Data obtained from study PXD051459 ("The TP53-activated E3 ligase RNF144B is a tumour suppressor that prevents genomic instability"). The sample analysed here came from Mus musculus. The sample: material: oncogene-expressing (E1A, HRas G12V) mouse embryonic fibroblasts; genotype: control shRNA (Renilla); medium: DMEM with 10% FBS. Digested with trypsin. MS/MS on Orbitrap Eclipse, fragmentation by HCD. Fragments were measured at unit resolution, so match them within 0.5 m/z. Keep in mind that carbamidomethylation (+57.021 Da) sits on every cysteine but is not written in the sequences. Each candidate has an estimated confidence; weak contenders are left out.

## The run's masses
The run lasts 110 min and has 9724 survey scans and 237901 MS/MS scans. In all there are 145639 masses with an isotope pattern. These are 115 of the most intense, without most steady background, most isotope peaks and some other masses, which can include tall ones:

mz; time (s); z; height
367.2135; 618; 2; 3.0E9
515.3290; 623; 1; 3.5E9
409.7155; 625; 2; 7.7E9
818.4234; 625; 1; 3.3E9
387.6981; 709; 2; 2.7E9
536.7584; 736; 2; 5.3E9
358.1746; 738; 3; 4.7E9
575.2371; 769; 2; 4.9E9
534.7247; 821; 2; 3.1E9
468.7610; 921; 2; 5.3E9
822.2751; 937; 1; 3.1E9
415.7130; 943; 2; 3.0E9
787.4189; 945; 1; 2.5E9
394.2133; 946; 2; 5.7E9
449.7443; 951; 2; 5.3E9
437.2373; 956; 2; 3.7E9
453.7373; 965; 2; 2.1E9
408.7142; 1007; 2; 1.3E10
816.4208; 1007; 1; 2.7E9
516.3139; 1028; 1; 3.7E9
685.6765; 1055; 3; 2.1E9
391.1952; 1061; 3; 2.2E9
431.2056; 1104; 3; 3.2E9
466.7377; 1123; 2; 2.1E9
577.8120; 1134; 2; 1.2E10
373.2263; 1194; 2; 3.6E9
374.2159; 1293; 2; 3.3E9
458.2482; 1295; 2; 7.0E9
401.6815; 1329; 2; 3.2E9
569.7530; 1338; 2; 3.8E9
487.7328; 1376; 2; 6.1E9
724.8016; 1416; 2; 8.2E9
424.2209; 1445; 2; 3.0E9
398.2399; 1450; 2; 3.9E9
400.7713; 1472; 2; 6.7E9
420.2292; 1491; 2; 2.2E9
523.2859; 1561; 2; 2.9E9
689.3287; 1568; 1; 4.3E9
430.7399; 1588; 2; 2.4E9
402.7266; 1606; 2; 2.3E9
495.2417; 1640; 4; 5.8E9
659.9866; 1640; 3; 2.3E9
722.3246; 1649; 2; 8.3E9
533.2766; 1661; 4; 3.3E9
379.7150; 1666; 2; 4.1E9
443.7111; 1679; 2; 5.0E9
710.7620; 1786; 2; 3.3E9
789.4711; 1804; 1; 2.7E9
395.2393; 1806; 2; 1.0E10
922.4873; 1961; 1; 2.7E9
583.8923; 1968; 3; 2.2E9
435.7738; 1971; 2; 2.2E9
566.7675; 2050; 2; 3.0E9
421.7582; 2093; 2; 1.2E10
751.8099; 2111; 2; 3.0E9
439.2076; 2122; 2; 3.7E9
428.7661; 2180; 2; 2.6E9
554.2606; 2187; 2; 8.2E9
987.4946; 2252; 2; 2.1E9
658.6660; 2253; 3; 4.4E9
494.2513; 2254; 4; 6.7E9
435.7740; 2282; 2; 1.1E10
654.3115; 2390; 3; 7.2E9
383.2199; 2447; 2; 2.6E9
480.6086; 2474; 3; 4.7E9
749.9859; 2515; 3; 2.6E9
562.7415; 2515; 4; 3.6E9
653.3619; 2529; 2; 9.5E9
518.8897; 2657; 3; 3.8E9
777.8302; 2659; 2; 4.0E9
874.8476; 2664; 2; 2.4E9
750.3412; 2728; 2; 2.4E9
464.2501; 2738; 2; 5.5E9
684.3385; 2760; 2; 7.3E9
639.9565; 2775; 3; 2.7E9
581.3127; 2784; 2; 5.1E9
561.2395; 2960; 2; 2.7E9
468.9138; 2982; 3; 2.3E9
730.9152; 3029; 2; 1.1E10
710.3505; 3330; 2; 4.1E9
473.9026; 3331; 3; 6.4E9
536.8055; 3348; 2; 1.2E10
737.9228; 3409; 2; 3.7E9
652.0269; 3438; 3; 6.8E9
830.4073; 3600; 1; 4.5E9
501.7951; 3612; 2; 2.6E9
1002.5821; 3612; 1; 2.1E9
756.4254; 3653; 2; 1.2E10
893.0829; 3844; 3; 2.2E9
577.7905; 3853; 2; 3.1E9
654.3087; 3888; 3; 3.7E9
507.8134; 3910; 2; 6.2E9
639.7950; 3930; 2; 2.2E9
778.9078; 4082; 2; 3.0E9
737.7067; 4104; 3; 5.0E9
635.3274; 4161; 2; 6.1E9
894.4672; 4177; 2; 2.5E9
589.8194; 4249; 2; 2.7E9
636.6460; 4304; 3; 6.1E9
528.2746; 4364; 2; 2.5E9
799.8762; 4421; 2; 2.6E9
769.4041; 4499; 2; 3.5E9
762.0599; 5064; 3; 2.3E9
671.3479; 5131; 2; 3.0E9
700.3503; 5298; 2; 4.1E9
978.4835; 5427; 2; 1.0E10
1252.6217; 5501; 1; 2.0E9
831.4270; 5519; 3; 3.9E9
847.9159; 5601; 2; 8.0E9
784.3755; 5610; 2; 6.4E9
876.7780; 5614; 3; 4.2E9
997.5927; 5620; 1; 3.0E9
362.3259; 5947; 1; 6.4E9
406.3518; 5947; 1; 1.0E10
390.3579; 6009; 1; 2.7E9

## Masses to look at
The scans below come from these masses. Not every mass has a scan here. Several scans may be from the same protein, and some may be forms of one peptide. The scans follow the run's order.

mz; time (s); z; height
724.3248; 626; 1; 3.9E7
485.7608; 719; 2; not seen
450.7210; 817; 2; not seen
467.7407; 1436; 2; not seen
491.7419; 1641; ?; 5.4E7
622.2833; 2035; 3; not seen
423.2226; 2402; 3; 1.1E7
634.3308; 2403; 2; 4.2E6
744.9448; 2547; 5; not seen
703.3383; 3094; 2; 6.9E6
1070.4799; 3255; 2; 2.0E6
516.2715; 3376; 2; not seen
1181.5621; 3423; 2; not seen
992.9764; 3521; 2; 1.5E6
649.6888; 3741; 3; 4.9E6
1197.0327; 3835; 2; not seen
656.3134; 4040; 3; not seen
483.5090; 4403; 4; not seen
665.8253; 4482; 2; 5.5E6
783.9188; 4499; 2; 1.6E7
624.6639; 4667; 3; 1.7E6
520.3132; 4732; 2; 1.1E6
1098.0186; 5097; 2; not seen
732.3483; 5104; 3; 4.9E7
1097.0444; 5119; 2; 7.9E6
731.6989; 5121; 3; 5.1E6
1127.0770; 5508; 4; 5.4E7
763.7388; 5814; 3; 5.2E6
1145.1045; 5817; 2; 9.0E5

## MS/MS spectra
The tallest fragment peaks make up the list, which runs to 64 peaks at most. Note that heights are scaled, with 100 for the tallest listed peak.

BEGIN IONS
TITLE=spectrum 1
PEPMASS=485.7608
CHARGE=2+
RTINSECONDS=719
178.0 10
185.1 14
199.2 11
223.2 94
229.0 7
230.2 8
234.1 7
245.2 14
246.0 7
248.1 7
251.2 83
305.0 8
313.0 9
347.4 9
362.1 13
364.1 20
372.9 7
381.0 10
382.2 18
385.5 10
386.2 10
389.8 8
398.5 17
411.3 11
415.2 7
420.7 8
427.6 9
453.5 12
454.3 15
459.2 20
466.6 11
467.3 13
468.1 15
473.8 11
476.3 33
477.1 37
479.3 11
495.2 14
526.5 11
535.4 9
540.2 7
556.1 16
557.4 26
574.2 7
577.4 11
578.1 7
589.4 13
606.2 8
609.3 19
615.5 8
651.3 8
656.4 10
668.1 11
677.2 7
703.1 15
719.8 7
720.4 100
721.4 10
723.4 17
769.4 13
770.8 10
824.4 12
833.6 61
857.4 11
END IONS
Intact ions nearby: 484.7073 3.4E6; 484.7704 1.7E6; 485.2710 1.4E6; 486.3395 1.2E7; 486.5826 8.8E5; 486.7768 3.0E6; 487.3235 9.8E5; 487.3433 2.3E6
Interpreted peaks: y6 (720.4), a2 (223.2), b2 (251.2), y7 (833.6), prec-H2O^2 (477.1), y4 (476.3), b5 (609.3), b3 (382.2), b6 (723.4), b4 (495.2), y5 (589.4), y3 (362.1), a4 (467.3), b7 (824.4), y6 M+1 (721.4), y2-H2O (230.2), b2-NH3 (234.1), y2 (248.1)
Sequence: HLMINNTK (prob. 0.99)
Source protein: Dynamin-2 (Dnm2, P39054) (or a close relative)

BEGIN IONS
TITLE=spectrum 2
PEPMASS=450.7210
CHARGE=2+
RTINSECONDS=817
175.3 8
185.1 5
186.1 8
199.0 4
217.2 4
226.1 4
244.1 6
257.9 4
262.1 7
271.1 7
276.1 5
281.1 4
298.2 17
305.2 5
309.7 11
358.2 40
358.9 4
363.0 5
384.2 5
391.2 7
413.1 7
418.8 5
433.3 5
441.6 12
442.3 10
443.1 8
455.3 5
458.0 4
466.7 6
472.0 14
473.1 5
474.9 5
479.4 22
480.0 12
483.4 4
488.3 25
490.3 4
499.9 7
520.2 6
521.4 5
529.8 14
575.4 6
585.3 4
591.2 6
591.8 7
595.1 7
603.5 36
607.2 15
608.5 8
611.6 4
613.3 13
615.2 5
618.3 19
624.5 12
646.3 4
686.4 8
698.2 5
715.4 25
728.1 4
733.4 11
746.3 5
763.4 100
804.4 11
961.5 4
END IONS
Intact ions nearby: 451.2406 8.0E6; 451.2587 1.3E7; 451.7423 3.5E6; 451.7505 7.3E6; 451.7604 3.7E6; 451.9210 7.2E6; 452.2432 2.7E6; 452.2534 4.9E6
Interpreted peaks: y6 (763.4), y5 (603.5), y4 (488.3), b2 (298.2), b5 (613.3), prec-H2O^2 (441.6), y1 (175.3), y3-NH3 (384.2)
Sequence: HCDSILR (prob. 0.99)
Source protein: Bromodomain-containing protein 3 (Brd3, Q8K2F0)

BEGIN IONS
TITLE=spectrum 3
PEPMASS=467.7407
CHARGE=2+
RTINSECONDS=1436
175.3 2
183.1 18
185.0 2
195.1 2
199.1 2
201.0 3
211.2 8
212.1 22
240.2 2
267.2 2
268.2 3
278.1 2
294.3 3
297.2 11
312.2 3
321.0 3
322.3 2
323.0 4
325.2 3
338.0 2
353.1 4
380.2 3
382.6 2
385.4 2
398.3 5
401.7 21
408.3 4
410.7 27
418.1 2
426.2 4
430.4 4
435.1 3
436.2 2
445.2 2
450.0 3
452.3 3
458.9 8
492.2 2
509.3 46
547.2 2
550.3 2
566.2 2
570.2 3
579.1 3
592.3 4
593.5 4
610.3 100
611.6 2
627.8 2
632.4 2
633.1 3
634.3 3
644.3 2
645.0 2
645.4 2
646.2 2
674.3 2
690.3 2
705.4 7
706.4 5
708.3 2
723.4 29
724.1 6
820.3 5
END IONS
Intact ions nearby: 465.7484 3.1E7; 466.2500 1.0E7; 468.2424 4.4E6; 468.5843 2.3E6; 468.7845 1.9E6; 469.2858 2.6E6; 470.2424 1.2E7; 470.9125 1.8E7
Interpreted peaks: y5 (610.3), y4 (509.3), y6 (723.4), y7^2 (410.7), b3 (212.1), y7-H2O^2 (401.7), prec-H2O^2 (458.9), y6-H2O (705.4), a5 (398.3), y5-H2O (592.3), b5 (426.2), b5-H2O (408.3), y3 (452.3), b4 (325.2)
Sequence: GGPLTGNYR (prob. 0.99)
Source protein: Carbonic anhydrase 13 (Ca13, Q9D6N1)

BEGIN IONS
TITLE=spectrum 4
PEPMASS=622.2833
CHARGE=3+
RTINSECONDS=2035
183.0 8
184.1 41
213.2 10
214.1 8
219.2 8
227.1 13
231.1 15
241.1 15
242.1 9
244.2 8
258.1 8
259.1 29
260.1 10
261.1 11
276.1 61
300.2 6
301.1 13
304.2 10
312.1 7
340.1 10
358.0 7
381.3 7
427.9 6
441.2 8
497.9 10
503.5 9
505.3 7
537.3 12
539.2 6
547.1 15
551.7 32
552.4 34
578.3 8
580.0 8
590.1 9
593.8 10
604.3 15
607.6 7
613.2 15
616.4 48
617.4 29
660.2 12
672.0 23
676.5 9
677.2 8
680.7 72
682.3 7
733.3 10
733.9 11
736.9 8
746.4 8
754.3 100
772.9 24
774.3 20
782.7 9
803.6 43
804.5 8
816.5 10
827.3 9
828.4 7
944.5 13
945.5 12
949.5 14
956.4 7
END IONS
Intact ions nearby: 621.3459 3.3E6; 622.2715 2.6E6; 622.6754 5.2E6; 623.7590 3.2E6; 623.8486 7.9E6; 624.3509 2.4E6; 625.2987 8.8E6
Interpreted peaks: y12^2 (754.3), y11^2 (680.7), y2 (276.1), y13^2 (803.6), y9^2 (551.7), b2 (259.1), a2 (231.1), b2-H2O (241.1), b3-H2O (340.1), y5 (676.5), y8^2 (503.5), y2-H2O (258.1), b3 (358.0), b4 (505.3)
Sequence: EEVFQEPAEEERDTR selected as M+1 (prob. 0.95) / EEVFQ(deam)EPAEEERDTR (prob. 0.05)
Deamidation and a 13C precursor both add about 1 Da.
Source protein: RNA-binding protein 27 (Rbm27, Q5SFM8)

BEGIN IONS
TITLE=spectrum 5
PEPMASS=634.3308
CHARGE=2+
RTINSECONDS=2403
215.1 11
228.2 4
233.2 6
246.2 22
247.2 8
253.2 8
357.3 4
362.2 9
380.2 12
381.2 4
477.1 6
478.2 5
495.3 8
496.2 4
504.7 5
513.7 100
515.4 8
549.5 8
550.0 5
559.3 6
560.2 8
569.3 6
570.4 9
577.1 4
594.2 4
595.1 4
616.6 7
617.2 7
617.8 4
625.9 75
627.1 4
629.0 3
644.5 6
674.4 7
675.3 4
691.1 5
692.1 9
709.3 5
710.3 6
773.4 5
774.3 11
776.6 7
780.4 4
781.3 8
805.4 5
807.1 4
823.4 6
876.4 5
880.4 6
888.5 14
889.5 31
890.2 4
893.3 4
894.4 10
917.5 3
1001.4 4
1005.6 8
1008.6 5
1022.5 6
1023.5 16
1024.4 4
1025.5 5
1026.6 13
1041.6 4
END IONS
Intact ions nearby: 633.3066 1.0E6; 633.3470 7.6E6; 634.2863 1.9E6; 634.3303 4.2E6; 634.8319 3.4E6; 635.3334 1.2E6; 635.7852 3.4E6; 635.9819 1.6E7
Interpreted peaks: y9^2 (513.7), y2 (246.2), y8 (888.5), b3 (380.2), a2 (215.1), b3-H2O (362.2), b4 (495.3), y6 (674.4), b4-H2O (477.1), y5 (559.3), b9 (1022.5), y7 (773.4), y9-NH3 (1008.6), b6 (709.3), y9 (1025.5), y6 M+1 (675.3), b3 M+1 (381.2), b8 (893.3), b5 (594.2), y2-H2O (228.2), y3-H2O (357.3)
Sequence: ELHDVDLAEVK (prob. 0.99)
Source protein: Protein NDRG1 (Ndrg1, Q62433)

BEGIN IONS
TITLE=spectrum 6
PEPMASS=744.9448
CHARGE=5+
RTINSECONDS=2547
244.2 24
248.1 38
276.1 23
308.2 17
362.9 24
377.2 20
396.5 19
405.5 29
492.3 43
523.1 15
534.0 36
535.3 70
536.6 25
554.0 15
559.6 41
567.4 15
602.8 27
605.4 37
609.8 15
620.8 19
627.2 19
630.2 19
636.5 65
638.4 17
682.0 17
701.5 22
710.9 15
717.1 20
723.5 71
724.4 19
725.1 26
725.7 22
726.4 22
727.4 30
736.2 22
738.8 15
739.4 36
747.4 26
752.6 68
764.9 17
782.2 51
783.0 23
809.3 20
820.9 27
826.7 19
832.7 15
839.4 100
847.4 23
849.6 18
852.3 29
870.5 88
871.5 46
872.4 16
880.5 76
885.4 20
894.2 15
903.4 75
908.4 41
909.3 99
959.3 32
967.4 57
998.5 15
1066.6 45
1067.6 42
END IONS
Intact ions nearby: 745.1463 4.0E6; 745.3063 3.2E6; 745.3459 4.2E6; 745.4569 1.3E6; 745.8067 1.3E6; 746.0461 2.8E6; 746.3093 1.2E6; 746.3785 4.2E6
Interpreted peaks: y8 (870.5), y7 (723.5), y5 (535.3), y6 (636.5), b15^2 (782.2), y8 M+1 (871.5), y10 (1066.6), y18^2 (908.4), y10^2 (534.0), y19^2 (959.3), b8^2 (405.5), y2 (244.2), b8 (809.3), y7 M+1 (724.4), b3 (308.2), b6 (567.4)
Sequence: LGHASTNQSDTSHLLNQTGGSSGEDCPVFSTPGHPK (prob. 0.90)
Source protein: RNA-binding protein 27 (Rbm27, Q5SFM8)

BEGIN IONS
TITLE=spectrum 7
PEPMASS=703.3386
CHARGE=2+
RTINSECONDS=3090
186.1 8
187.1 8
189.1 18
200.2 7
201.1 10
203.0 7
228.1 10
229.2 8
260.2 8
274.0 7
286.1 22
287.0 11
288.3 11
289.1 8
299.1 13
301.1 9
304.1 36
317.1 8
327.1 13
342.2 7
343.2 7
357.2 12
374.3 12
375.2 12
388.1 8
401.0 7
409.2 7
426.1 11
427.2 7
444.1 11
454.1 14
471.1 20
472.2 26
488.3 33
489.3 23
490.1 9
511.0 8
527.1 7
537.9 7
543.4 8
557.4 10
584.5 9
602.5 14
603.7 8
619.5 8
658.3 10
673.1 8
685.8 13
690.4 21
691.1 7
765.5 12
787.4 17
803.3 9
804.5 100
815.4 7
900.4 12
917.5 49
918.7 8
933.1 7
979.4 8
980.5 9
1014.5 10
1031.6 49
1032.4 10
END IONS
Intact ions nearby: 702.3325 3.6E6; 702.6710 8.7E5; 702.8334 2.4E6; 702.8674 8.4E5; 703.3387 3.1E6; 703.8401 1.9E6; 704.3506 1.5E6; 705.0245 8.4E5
Interpreted peaks: y12 (804.5), b12 (917.5), b14 (1031.6), b5 (488.3), y10 (690.4), y12-NH3 (787.4), b7 (602.5), y5-H2O (357.2), y11^2 (374.3), b3 (288.3), b14 M+1 (1032.4), b2 (201.1), b7-H2O (584.5), b12 M+1 (918.7), a3 (260.2)
Sequence: ISSLSGGGGGGSGGGGGGK (prob. 0.99)
Source protein: Proline-rich protein 9-1 (Chd3, O35328)

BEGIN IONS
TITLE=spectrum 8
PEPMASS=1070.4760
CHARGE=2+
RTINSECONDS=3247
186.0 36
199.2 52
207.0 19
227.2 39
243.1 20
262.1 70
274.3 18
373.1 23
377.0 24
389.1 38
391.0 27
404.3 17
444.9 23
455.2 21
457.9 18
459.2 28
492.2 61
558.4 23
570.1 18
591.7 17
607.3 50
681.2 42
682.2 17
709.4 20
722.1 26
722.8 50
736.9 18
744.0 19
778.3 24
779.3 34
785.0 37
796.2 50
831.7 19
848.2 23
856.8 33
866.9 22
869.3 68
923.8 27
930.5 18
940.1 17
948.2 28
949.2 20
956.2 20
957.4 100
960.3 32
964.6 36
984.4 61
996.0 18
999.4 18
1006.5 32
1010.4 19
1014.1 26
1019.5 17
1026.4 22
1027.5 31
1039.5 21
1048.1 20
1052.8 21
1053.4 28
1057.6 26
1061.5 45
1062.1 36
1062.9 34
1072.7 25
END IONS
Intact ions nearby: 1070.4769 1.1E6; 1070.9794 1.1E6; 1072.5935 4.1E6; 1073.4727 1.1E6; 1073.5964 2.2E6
Interpreted peaks: y17^2 (957.4), y2 (262.1), y7 (869.3), y4 (492.2), y8 (984.4), a2 (199.2), y5 (607.3), prec-H2O^2 (1061.5), b2 (227.2), y13^2 (785.0), b8-NH3 (779.3), y15^2 (856.8), y3 (391.0), b10 (1057.6), y18^2 (1014.1), b8-H2O (778.3), y3-H2O (373.1), b10-H2O (1039.5), b7 (709.4), b17^2 (940.1)
Sequence: IISNSGHSFNVDFDDTEDK (prob. 0.99)
Source protein: Carbonic anhydrase 13 (Ca13, Q9D6N1)

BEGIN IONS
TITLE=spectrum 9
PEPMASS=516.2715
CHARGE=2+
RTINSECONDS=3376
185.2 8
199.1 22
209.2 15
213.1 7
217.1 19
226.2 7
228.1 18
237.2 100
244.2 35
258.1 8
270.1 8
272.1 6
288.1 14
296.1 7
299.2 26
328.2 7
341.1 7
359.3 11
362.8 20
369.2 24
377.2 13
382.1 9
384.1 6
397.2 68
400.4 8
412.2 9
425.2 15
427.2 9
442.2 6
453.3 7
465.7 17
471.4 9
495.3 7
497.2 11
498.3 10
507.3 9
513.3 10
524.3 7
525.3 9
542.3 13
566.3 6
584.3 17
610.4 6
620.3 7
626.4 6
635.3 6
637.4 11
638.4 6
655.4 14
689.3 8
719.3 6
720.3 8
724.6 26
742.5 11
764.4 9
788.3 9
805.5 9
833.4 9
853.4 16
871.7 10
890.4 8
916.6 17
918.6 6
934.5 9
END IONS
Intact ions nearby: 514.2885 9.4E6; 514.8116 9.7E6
Interpreted peaks: b3 (299.2), b2 (228.1), b6 (584.3), b9-H2O (853.4), b7 (655.4), y4 (377.2), b8 (742.5), b7-H2O (637.4), b5 (513.3), prec-H2O^2 (507.3), b4 (412.2), b5-H2O (495.3), y7 (620.3), y3-H2O (272.1), b6-H2O (566.3), y10 (918.6)
Sequence: INALTAASEAA (prob. 0.99)
Source protein: T-complex protein 1 subunit eta (Cct7, P80313)

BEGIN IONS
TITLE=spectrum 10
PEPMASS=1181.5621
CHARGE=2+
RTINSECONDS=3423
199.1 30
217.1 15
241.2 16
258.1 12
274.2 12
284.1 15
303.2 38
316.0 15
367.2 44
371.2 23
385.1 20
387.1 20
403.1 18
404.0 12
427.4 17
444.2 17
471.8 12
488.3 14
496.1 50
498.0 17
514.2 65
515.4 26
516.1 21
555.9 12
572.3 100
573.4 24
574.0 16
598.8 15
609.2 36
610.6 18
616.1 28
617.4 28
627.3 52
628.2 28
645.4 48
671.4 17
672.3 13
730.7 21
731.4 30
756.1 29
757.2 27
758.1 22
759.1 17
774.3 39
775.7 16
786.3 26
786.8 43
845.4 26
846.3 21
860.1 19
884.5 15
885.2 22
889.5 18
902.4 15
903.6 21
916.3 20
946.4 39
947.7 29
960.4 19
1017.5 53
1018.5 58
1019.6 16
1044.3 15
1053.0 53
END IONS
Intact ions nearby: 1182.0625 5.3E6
Interpreted peaks: y5 (572.3), b5-H2O (514.2), y20^2 (1053.0), y10 (1017.5), b6-H2O (627.3), b6 (645.4), b7 (774.3), y9 (946.4), y2 (303.2), y12^2 (609.2), b6-H2O M+1 (628.2), y8 (845.4), y5 M+1 (573.4), b4-H2O (385.1), b4 (403.1), y6 (671.4), b2-H2O (241.2), b8-H2O (884.5), b8 (902.4), b3 (316.0)
Sequence: EEGSELEQPFAQATSSVGPDRK (prob. 0.99)
Source protein: Scaffold attachment factor B1 (Safb, D3YXK2) (or a close relative)

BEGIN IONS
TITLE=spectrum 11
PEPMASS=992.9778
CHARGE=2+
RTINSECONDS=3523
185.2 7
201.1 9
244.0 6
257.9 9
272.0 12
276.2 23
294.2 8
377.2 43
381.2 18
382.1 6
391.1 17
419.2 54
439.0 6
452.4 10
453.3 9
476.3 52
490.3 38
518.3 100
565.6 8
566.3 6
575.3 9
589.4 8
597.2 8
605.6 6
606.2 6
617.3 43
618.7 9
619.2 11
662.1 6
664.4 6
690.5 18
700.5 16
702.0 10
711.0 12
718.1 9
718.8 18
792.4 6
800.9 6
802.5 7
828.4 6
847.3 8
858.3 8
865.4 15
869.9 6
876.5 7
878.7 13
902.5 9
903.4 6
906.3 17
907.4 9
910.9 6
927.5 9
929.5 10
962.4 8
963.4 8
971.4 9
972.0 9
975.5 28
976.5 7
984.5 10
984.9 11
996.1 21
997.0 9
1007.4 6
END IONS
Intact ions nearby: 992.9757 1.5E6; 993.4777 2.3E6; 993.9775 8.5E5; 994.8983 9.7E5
Interpreted peaks: y9^2 (490.3), y2-H2O (276.2), b6 (690.5), y3 (381.2), b8 (906.3), b13^2 (711.0), y4 (452.4), b5 (575.3), y5 (565.6), y2 (294.2), y3 M+1 (382.1), y7 (792.4), y6 (664.4), b2 (244.0), b9 (1007.4)
Sequence: SRETTDTDTADQVIASFK (prob. 0.99)
Source protein: Alpha-actinin-4 (Actn4, P57780)

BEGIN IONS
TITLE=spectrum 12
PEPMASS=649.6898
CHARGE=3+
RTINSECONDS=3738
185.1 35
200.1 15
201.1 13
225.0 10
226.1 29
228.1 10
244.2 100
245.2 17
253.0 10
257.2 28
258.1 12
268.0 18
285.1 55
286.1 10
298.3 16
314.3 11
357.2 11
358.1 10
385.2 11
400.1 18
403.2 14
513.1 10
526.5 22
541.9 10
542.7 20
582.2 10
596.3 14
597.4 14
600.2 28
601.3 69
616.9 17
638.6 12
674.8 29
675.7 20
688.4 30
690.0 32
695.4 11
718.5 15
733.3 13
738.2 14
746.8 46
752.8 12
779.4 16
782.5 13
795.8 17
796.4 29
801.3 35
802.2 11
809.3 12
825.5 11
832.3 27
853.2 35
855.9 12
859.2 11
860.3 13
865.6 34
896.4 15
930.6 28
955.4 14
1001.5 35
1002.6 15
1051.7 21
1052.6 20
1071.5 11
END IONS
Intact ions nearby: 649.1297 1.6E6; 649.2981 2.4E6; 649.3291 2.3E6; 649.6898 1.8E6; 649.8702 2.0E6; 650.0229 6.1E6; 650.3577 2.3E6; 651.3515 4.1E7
Interpreted peaks: y2 (244.2), b16^3 (601.3), b2 (285.1), b13^2 (746.8), b12^2 (690.0), y12^2 (674.8), y2-H2O (226.1), b5 (600.2), a2 or b4^2 (257.2), y15^2 (832.3), y9^2 (526.5), y9 (1051.7), b3 (400.1), b14^2 (795.8), b8 (896.4), y3 (357.2), b7 (825.5), b5-H2O (582.2), b4 (513.1)
Sequence: FHDISPQAPTHFLVIPK (prob. 0.99)
Source protein: Adenosine 5'-monophosphoramidase HINT1 (Hint1, P70349)

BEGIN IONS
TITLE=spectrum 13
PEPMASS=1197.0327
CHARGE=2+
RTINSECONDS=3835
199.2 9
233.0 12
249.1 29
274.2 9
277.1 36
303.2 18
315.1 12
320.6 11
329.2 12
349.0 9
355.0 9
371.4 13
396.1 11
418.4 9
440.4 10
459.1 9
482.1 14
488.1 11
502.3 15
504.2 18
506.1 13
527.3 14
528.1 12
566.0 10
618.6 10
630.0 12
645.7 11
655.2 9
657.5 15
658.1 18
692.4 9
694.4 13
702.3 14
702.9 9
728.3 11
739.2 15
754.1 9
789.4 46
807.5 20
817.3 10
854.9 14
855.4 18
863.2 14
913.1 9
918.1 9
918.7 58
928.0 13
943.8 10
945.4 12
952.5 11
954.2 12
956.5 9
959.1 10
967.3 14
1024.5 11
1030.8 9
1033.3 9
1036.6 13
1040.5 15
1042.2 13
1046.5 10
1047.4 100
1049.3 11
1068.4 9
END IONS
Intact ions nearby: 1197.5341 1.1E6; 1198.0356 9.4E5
Interpreted peaks: y9 (1047.4), y8 (918.7), y7 (789.4), b2 (277.1), a2 (249.1), y2 (303.2), y4 (502.3), b4 (527.3), y6 (702.3), b3 (440.4)
Sequence: YLYSSADQSSLMEESAEQAQR (prob. 0.99)
Source protein: Dynamin-2 (Dnm2, P39054)

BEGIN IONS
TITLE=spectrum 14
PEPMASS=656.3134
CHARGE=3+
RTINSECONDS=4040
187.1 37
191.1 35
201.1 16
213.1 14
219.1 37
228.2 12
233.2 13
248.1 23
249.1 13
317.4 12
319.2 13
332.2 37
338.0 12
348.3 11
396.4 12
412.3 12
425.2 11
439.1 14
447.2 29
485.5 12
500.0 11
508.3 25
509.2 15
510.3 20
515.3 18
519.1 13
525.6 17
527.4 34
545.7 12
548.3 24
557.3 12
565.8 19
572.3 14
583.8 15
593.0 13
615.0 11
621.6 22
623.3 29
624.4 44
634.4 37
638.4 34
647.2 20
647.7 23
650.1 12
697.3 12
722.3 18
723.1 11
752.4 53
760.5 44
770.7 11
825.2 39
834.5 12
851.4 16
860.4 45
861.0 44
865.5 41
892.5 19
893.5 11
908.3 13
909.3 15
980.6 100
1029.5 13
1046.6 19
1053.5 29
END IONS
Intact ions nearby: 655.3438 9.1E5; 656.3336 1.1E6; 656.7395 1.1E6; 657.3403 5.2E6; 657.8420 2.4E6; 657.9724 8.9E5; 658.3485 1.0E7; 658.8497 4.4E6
Interpreted peaks: y15^2 (860.4), y13^2 (760.5), y14^2 (825.2), y5 (623.3), y8^2 (447.2), y4 (508.3), b2 (248.1), y8 (892.5), y10^2 (565.8), y6 (722.3), y9^2 (515.3), y9 (1029.5), b3 (319.2), y2 or y9-H2O^3 (338.0), y8 M+1 (893.5)
Sequence: SCAEFIETHGIVDGIYR (prob. 0.99)
Source protein: Rho GTPase-activating protein 31 (Arhgap31, A6X8Z5)

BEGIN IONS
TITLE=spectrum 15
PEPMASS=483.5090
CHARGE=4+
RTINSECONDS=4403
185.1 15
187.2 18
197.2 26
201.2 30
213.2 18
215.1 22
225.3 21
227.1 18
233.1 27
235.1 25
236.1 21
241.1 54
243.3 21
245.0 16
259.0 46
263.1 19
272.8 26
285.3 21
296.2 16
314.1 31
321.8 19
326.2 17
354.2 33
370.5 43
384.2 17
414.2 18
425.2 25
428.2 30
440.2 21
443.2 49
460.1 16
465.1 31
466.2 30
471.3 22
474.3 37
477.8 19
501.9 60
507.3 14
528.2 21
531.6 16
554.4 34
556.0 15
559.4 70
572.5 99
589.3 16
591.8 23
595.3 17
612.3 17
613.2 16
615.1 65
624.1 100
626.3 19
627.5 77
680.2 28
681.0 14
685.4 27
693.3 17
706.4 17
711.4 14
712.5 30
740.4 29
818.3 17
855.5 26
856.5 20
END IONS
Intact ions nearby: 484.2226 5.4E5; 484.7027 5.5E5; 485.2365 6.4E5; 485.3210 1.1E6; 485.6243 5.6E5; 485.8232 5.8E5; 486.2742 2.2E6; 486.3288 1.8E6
Interpreted peaks: y11^2 (624.1), b4 (572.5), y6 (627.5), y10^2 (559.4), y9^2 (501.9), a3 (443.2), y8^2 (428.2), y7 (740.4), b5 (685.4), y8 (855.5), b3 (471.3), b2 (285.3), y2-NH3 (187.2), y4 (414.2)
Sequence: RQWTLEDFDIGRPLGK (prob. 0.99)
Source protein: Aurora kinase A (Aurka, P97477)

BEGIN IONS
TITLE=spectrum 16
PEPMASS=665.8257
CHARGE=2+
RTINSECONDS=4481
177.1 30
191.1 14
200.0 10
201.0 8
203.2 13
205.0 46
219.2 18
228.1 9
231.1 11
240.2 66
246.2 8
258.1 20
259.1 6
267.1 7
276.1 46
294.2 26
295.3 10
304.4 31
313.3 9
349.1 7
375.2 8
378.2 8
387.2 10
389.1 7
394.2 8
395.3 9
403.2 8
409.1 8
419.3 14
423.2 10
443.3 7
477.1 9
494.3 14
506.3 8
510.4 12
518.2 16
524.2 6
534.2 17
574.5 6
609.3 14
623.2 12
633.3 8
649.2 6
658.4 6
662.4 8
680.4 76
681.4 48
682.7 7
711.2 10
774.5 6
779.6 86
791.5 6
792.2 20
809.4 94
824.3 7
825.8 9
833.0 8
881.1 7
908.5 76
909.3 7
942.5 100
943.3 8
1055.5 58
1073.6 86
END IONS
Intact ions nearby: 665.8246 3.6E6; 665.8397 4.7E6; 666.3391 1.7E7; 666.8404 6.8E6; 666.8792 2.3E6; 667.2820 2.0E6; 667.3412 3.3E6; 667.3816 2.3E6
Interpreted peaks: y7 (942.5), y6 (779.6), b7 (908.5), y8 or b8 (1055.5), y2 or b2 (276.1), b2-H2O (258.1), b4-H2O (534.2), y5 (623.2), y3 (423.2), y4-H2O (506.3), y7 M+1 (943.3), b3 (389.1)
Sequence: CDIYRVTFEK (prob. 0.99)
Source protein: Zinc finger protein 287 (Znf287, Q9EQB9)

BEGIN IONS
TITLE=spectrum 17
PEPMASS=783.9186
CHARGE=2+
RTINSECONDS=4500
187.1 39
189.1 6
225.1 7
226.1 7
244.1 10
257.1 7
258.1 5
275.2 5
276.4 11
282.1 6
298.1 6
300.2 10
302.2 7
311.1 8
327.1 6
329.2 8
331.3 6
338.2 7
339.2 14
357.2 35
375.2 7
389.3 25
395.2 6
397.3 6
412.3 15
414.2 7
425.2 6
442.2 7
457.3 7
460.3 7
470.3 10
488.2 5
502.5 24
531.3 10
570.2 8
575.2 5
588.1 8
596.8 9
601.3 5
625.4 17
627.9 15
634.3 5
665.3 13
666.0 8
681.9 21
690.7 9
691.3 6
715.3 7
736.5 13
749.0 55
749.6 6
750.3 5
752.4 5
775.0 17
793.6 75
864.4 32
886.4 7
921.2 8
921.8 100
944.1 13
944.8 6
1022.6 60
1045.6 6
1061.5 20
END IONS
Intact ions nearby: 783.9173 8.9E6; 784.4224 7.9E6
Interpreted peaks: y9 (921.8), y7 (793.6), y10 (1022.6), b2 (187.1), b4 (357.2), y8 (864.4), y3 (389.3), y4 (502.5), y14-H2O^2 (681.9), y11-H2O (1061.5), y13-H2O^2 (625.4), prec-H2O^2 (775.0), b4-H2O (339.2), y6 (736.5), y5 (665.3), y2 (276.4), y11-H2O^2 (531.3), b3 (300.2), b5-H2O (470.3), a4 (329.2), a5 (460.3), b3-H2O (282.1), y13^2 (634.3), b5 (488.2)
Sequence: SVIGMGTGAGAYILTR (prob. 0.99)
Source protein: Protein NDRG1 (Ndrg1, Q62433)

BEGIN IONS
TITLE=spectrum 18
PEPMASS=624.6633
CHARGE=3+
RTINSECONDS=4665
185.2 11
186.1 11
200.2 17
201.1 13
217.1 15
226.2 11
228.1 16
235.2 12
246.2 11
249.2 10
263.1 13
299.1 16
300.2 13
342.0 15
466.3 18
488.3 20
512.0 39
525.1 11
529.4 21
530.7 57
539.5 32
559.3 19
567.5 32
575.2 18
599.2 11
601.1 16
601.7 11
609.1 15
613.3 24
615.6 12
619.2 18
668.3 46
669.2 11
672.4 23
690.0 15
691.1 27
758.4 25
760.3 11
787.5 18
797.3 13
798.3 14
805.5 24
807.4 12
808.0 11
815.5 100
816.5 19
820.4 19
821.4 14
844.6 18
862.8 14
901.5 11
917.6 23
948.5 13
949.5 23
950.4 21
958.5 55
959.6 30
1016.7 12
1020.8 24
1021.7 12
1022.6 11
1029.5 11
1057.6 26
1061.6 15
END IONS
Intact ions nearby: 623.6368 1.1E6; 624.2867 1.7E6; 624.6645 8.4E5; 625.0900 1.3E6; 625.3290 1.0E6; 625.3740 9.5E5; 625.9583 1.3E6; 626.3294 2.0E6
Interpreted peaks: y7 (815.5), b9 (958.5), y6 (668.3), y5 (567.5), b9 M+1 (959.6), b10 (1057.6), b6 (672.4), b10^2 (529.4), b4 (488.3), y7 M+1 (816.5), b7 (787.5), y4 (466.3), a2 (200.2), y11^2 (601.1), b2 (228.1), y6 M+1 (669.2)
Sequence: RAIFLADGNVFTTGFSR (prob. 0.99)
Source protein: Coronin-1C (Coro1c, Q9WUM4)

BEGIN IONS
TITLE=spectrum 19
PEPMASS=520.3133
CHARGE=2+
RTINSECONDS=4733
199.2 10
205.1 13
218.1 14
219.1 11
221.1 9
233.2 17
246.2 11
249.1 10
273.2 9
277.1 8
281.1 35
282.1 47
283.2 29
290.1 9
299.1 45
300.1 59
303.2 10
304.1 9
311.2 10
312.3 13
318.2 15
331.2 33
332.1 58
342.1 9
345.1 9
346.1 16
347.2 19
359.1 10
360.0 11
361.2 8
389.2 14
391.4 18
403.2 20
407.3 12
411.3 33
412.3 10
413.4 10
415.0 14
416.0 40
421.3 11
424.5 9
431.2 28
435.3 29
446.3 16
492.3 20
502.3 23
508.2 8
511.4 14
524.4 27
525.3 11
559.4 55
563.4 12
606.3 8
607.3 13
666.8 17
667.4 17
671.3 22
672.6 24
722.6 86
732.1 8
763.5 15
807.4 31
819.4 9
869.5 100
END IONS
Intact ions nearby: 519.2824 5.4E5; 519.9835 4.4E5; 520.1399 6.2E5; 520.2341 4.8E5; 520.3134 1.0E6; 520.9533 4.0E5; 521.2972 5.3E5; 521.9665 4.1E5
Interpreted peaks: y7 (869.5), y6 (722.6), b3-H2O (300.1), y5 (559.4), y7^2 (435.3), y3 (347.2), y4 (446.3), b3 (318.2), prec-H2O^2 (511.4), y2 (246.2), a3 (290.1)
Sequence: GLFYLVTVK (prob. 0.99)
Source protein: Methyltransferase HEMK2 (Hemk2, Q6SKR2)

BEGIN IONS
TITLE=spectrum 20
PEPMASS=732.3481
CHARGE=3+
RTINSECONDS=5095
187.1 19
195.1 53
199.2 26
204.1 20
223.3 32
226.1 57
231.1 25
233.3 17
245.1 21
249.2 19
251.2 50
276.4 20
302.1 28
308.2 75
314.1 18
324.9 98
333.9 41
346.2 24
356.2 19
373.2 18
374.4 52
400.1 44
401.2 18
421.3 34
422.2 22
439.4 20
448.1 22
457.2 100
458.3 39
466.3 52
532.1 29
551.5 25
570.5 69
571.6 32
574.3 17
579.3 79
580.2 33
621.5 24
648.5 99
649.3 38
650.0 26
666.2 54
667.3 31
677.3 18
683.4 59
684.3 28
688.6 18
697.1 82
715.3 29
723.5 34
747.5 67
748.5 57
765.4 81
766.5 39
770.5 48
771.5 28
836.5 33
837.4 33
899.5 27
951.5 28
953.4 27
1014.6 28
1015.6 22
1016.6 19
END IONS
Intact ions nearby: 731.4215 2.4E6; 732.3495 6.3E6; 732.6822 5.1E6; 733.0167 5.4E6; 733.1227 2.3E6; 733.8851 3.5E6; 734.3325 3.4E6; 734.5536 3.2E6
Interpreted peaks: y4 (457.2), b7 or y14^2 (765.4), b5 (579.3), y5 (570.5), y6 (683.4), b4 (466.3), b2 (251.2), y7 (770.5), y3 (400.1), b6^2 (333.9), y4 M+1 (458.3), b5 M+1 (580.2), b8 (836.5), a2 (223.3), y5 M+1 (571.6), y9 (1014.6), b9 (951.5), y6 M+1 (684.3), y7 M+1 (771.5), y8 (899.5), y9 M+1 (1015.6), y2-H2O (245.1)
Sequence: HISQISVADDDDESLLGHLM (prob. 0.99)
Source protein: Adenosine 5'-monophosphoramidase HINT1 (Hint1, P70349)

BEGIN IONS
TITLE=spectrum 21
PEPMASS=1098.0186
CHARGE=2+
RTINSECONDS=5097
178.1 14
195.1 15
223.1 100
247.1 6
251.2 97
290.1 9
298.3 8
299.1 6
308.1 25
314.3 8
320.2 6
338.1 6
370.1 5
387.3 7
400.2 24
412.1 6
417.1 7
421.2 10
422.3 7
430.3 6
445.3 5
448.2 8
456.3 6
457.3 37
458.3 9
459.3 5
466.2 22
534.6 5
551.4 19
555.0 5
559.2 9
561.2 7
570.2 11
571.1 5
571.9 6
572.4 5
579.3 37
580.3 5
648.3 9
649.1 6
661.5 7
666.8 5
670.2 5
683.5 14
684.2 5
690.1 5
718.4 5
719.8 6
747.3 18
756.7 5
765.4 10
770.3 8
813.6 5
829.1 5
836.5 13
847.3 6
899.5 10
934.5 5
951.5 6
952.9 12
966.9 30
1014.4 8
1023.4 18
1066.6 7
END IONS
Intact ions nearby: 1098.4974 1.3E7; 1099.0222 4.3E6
Same neutral mass as scan 20, in a different charge state and at about the same time. Shared peaks include scan 20's b9, y3, y4, y5, y6, y7, y8 and y9.
Interpreted peaks: a2 (223.1), b2 (251.2), b5 (579.3), y4 (457.3), b18^2 (966.9), y3 (400.2), b4 (466.2), a5 (551.4), y6 (683.5), b8 (836.5), y5 (570.2), b7 (765.4), y8 (899.5), y4 M+1 (458.3), b6-H2O (648.3), b4-H2O (448.2), y9 (1014.4), y7 (770.3), b10 (1066.6), b9 (951.5), b3-H2O (320.2), b3 (338.1), b9-NH3 (934.5), y5 M+1 (571.1), b5 M+1 (580.3)
Sequence: HISQISVADDDDESLLGHLM (prob. 0.99)
Source protein: Adenosine 5'-monophosphoramidase HINT1 (Hint1, P70349)

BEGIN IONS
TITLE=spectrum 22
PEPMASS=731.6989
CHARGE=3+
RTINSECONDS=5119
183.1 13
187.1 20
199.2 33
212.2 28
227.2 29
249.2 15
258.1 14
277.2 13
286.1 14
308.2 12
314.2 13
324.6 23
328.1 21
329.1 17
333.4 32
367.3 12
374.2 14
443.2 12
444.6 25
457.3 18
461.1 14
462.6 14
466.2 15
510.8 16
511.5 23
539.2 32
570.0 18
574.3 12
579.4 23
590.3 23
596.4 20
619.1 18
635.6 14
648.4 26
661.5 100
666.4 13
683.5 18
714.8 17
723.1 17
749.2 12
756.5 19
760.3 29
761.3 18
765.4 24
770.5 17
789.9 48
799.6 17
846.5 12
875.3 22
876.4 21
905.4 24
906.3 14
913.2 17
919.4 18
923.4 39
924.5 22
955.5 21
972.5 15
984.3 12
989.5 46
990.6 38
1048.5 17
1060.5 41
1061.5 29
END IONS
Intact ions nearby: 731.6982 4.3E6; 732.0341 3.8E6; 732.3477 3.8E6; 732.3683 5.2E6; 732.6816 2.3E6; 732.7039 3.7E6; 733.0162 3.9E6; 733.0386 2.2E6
Interpreted peaks: y5 (661.5), y8 (989.5), y9 (1060.5), b9 (923.4), a2 (199.2), y6 (760.3), b2 (227.2), y9 M+1 (1061.5), b9-H2O or y16^2 (905.4), y4 (590.3), b9 M+1 (924.5), y7 (875.3), b6 (596.4), y6 M+1 (761.3), y14^2 (799.6), b10^2 (510.8), y3 (461.1), b3 (314.2), b4-H2O (367.3), y18^2 (984.3)
Sequence: LLSAPNPDDPLANDVAEQWK (prob. 0.99)
Source protein: Ubiquitin-conjugating enzyme E2 N (Ube2n, P61089)

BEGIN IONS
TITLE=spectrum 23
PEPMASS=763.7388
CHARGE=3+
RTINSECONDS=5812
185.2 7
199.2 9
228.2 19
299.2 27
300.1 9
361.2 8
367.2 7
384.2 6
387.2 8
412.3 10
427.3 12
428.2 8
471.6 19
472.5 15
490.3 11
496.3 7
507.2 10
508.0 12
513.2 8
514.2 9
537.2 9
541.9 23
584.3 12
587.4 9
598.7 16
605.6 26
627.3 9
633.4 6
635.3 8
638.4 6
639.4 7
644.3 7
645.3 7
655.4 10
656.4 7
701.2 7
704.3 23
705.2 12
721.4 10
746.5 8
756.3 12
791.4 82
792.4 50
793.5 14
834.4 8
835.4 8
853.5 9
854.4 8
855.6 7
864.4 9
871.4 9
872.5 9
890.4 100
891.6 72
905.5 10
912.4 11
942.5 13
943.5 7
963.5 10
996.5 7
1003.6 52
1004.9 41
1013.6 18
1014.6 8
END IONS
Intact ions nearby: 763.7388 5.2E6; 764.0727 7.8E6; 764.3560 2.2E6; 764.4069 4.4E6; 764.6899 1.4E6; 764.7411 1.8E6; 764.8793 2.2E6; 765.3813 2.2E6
Against scan 9, this peptide measures about 1257.67 Da heavier. The peaks in common include scan 9's b2, b3, b4, b5, b6 and b7.
Interpreted peaks: y8 (890.4), y7 (791.4), y8 M+1 (891.6), y9 (1003.6), y7 M+1 (792.4), b3 (299.2), y6 (704.3), b2 (228.2), b11 (1013.6), b10 (942.5), b6 (584.3), y6 M+1 (705.2), y4 (490.3), b11^2 (507.2), b4 (412.3), b7 (655.4), b9 (871.4), b12^2 or y5-H2O (587.4), y16^2 or b9-H2O (853.5), b11 M+1 (1014.6), b5 (513.2), y3 (361.2), b10 M+1 (943.5), b5-NH3 (496.3), b13^2 (644.3), b7-NH3 (638.4), a4 (384.2)
Sequence: INALTAASEAACLIVSVDETIK (prob. 0.99)
Source protein: T-complex protein 1 subunit eta (Cct7, P80313)

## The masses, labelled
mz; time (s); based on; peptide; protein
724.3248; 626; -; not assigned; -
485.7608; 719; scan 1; HLMINNTK; Dnm2 (or a close relative)
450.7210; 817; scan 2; HCDSILR; Brd3
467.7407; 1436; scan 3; GGPLTGNYR; Ca13
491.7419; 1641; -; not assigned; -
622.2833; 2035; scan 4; EEVFQEPAEEERDTR selected as M+1; Rbm27
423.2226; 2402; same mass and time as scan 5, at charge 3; ELHDVDLAEVK; Ndrg1
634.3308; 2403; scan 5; ELHDVDLAEVK; Ndrg1
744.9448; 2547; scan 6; LGHASTNQSDTSHLLNQTGGSSGEDCPVFSTPGHPK; Rbm27
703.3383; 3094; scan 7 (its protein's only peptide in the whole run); ISSLSGGGGGGSGGGGGGK; Chd3 (rests on one peptide)
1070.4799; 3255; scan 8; IISNSGHSFNVDFDDTEDK; Ca13
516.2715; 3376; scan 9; INALTAASEAA; Cct7
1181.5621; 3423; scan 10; EEGSELEQPFAQATSSVGPDRK; Safb (or a close relative)
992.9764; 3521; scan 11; SRETTDTDTADQVIASFK; Actn4
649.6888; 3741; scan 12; FHDISPQAPTHFLVIPK; Hint1
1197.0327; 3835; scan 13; YLYSSADQSSLMEESAEQAQR; Dnm2
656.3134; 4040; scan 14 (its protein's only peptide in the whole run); SCAEFIETHGIVDGIYR; Arhgap31 (rests on one peptide)
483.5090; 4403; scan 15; RQWTLEDFDIGRPLGK; Aurka
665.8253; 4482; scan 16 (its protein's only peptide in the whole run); CDIYRVTFEK; Znf287 (rests on one peptide)
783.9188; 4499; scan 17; SVIGMGTGAGAYILTR; Ndrg1
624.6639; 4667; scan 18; RAIFLADGNVFTTGFSR; Coro1c
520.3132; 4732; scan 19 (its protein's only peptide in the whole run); GLFYLVTVK; Hemk2 (rests on one peptide)
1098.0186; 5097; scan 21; HISQISVADDDDESLLGHLM; Hint1
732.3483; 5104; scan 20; HISQISVADDDDESLLGHLM; Hint1
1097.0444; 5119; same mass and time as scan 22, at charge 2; LLSAPNPDDPLANDVAEQWK; Ube2n
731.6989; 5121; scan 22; LLSAPNPDDPLANDVAEQWK; Ube2n
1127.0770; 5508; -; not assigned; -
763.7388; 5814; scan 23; INALTAASEAACLIVSVDETIK; Cct7
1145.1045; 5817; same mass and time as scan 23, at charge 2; INALTAASEAACLIVSVDETIK; Cct7

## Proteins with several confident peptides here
- Scans 1 and 13: 2 peptides of Dynamin-2 (Dnm2, P39054). These scans cover residues 681-688 and 698-718 of its 870 residues. 1 of the peptides could also come from a close relative.
- Scans 3 and 8: 2 peptides of Carbonic anhydrase 13 (Ca13, Q9D6N1). These scans cover residues 59-77 and 82-90 of its 262 residues.
- Scans 4 and 6: 2 peptides of RNA-binding protein 27 (Rbm27, Q5SFM8). These scans cover residues 100-114 and 752-787 of its 1060 residues.
- Scans 5 and 17: 2 peptides of Protein NDRG1 (Ndrg1, Q62433). These scans cover residues 4-14 and 133-148 of its 394 residues.
- Scans 9 and 23: 2 peptides of T-complex protein 1 subunit eta (Cct7, P80313). These scans cover residues 500-521 of its 544 residues.
- Scans 12, 20 and 21: 2 peptides of Adenosine 5'-monophosphoramidase HINT1 (Hint1, P70349). These scans cover residues 41-57 and 59-78 of its 126 residues.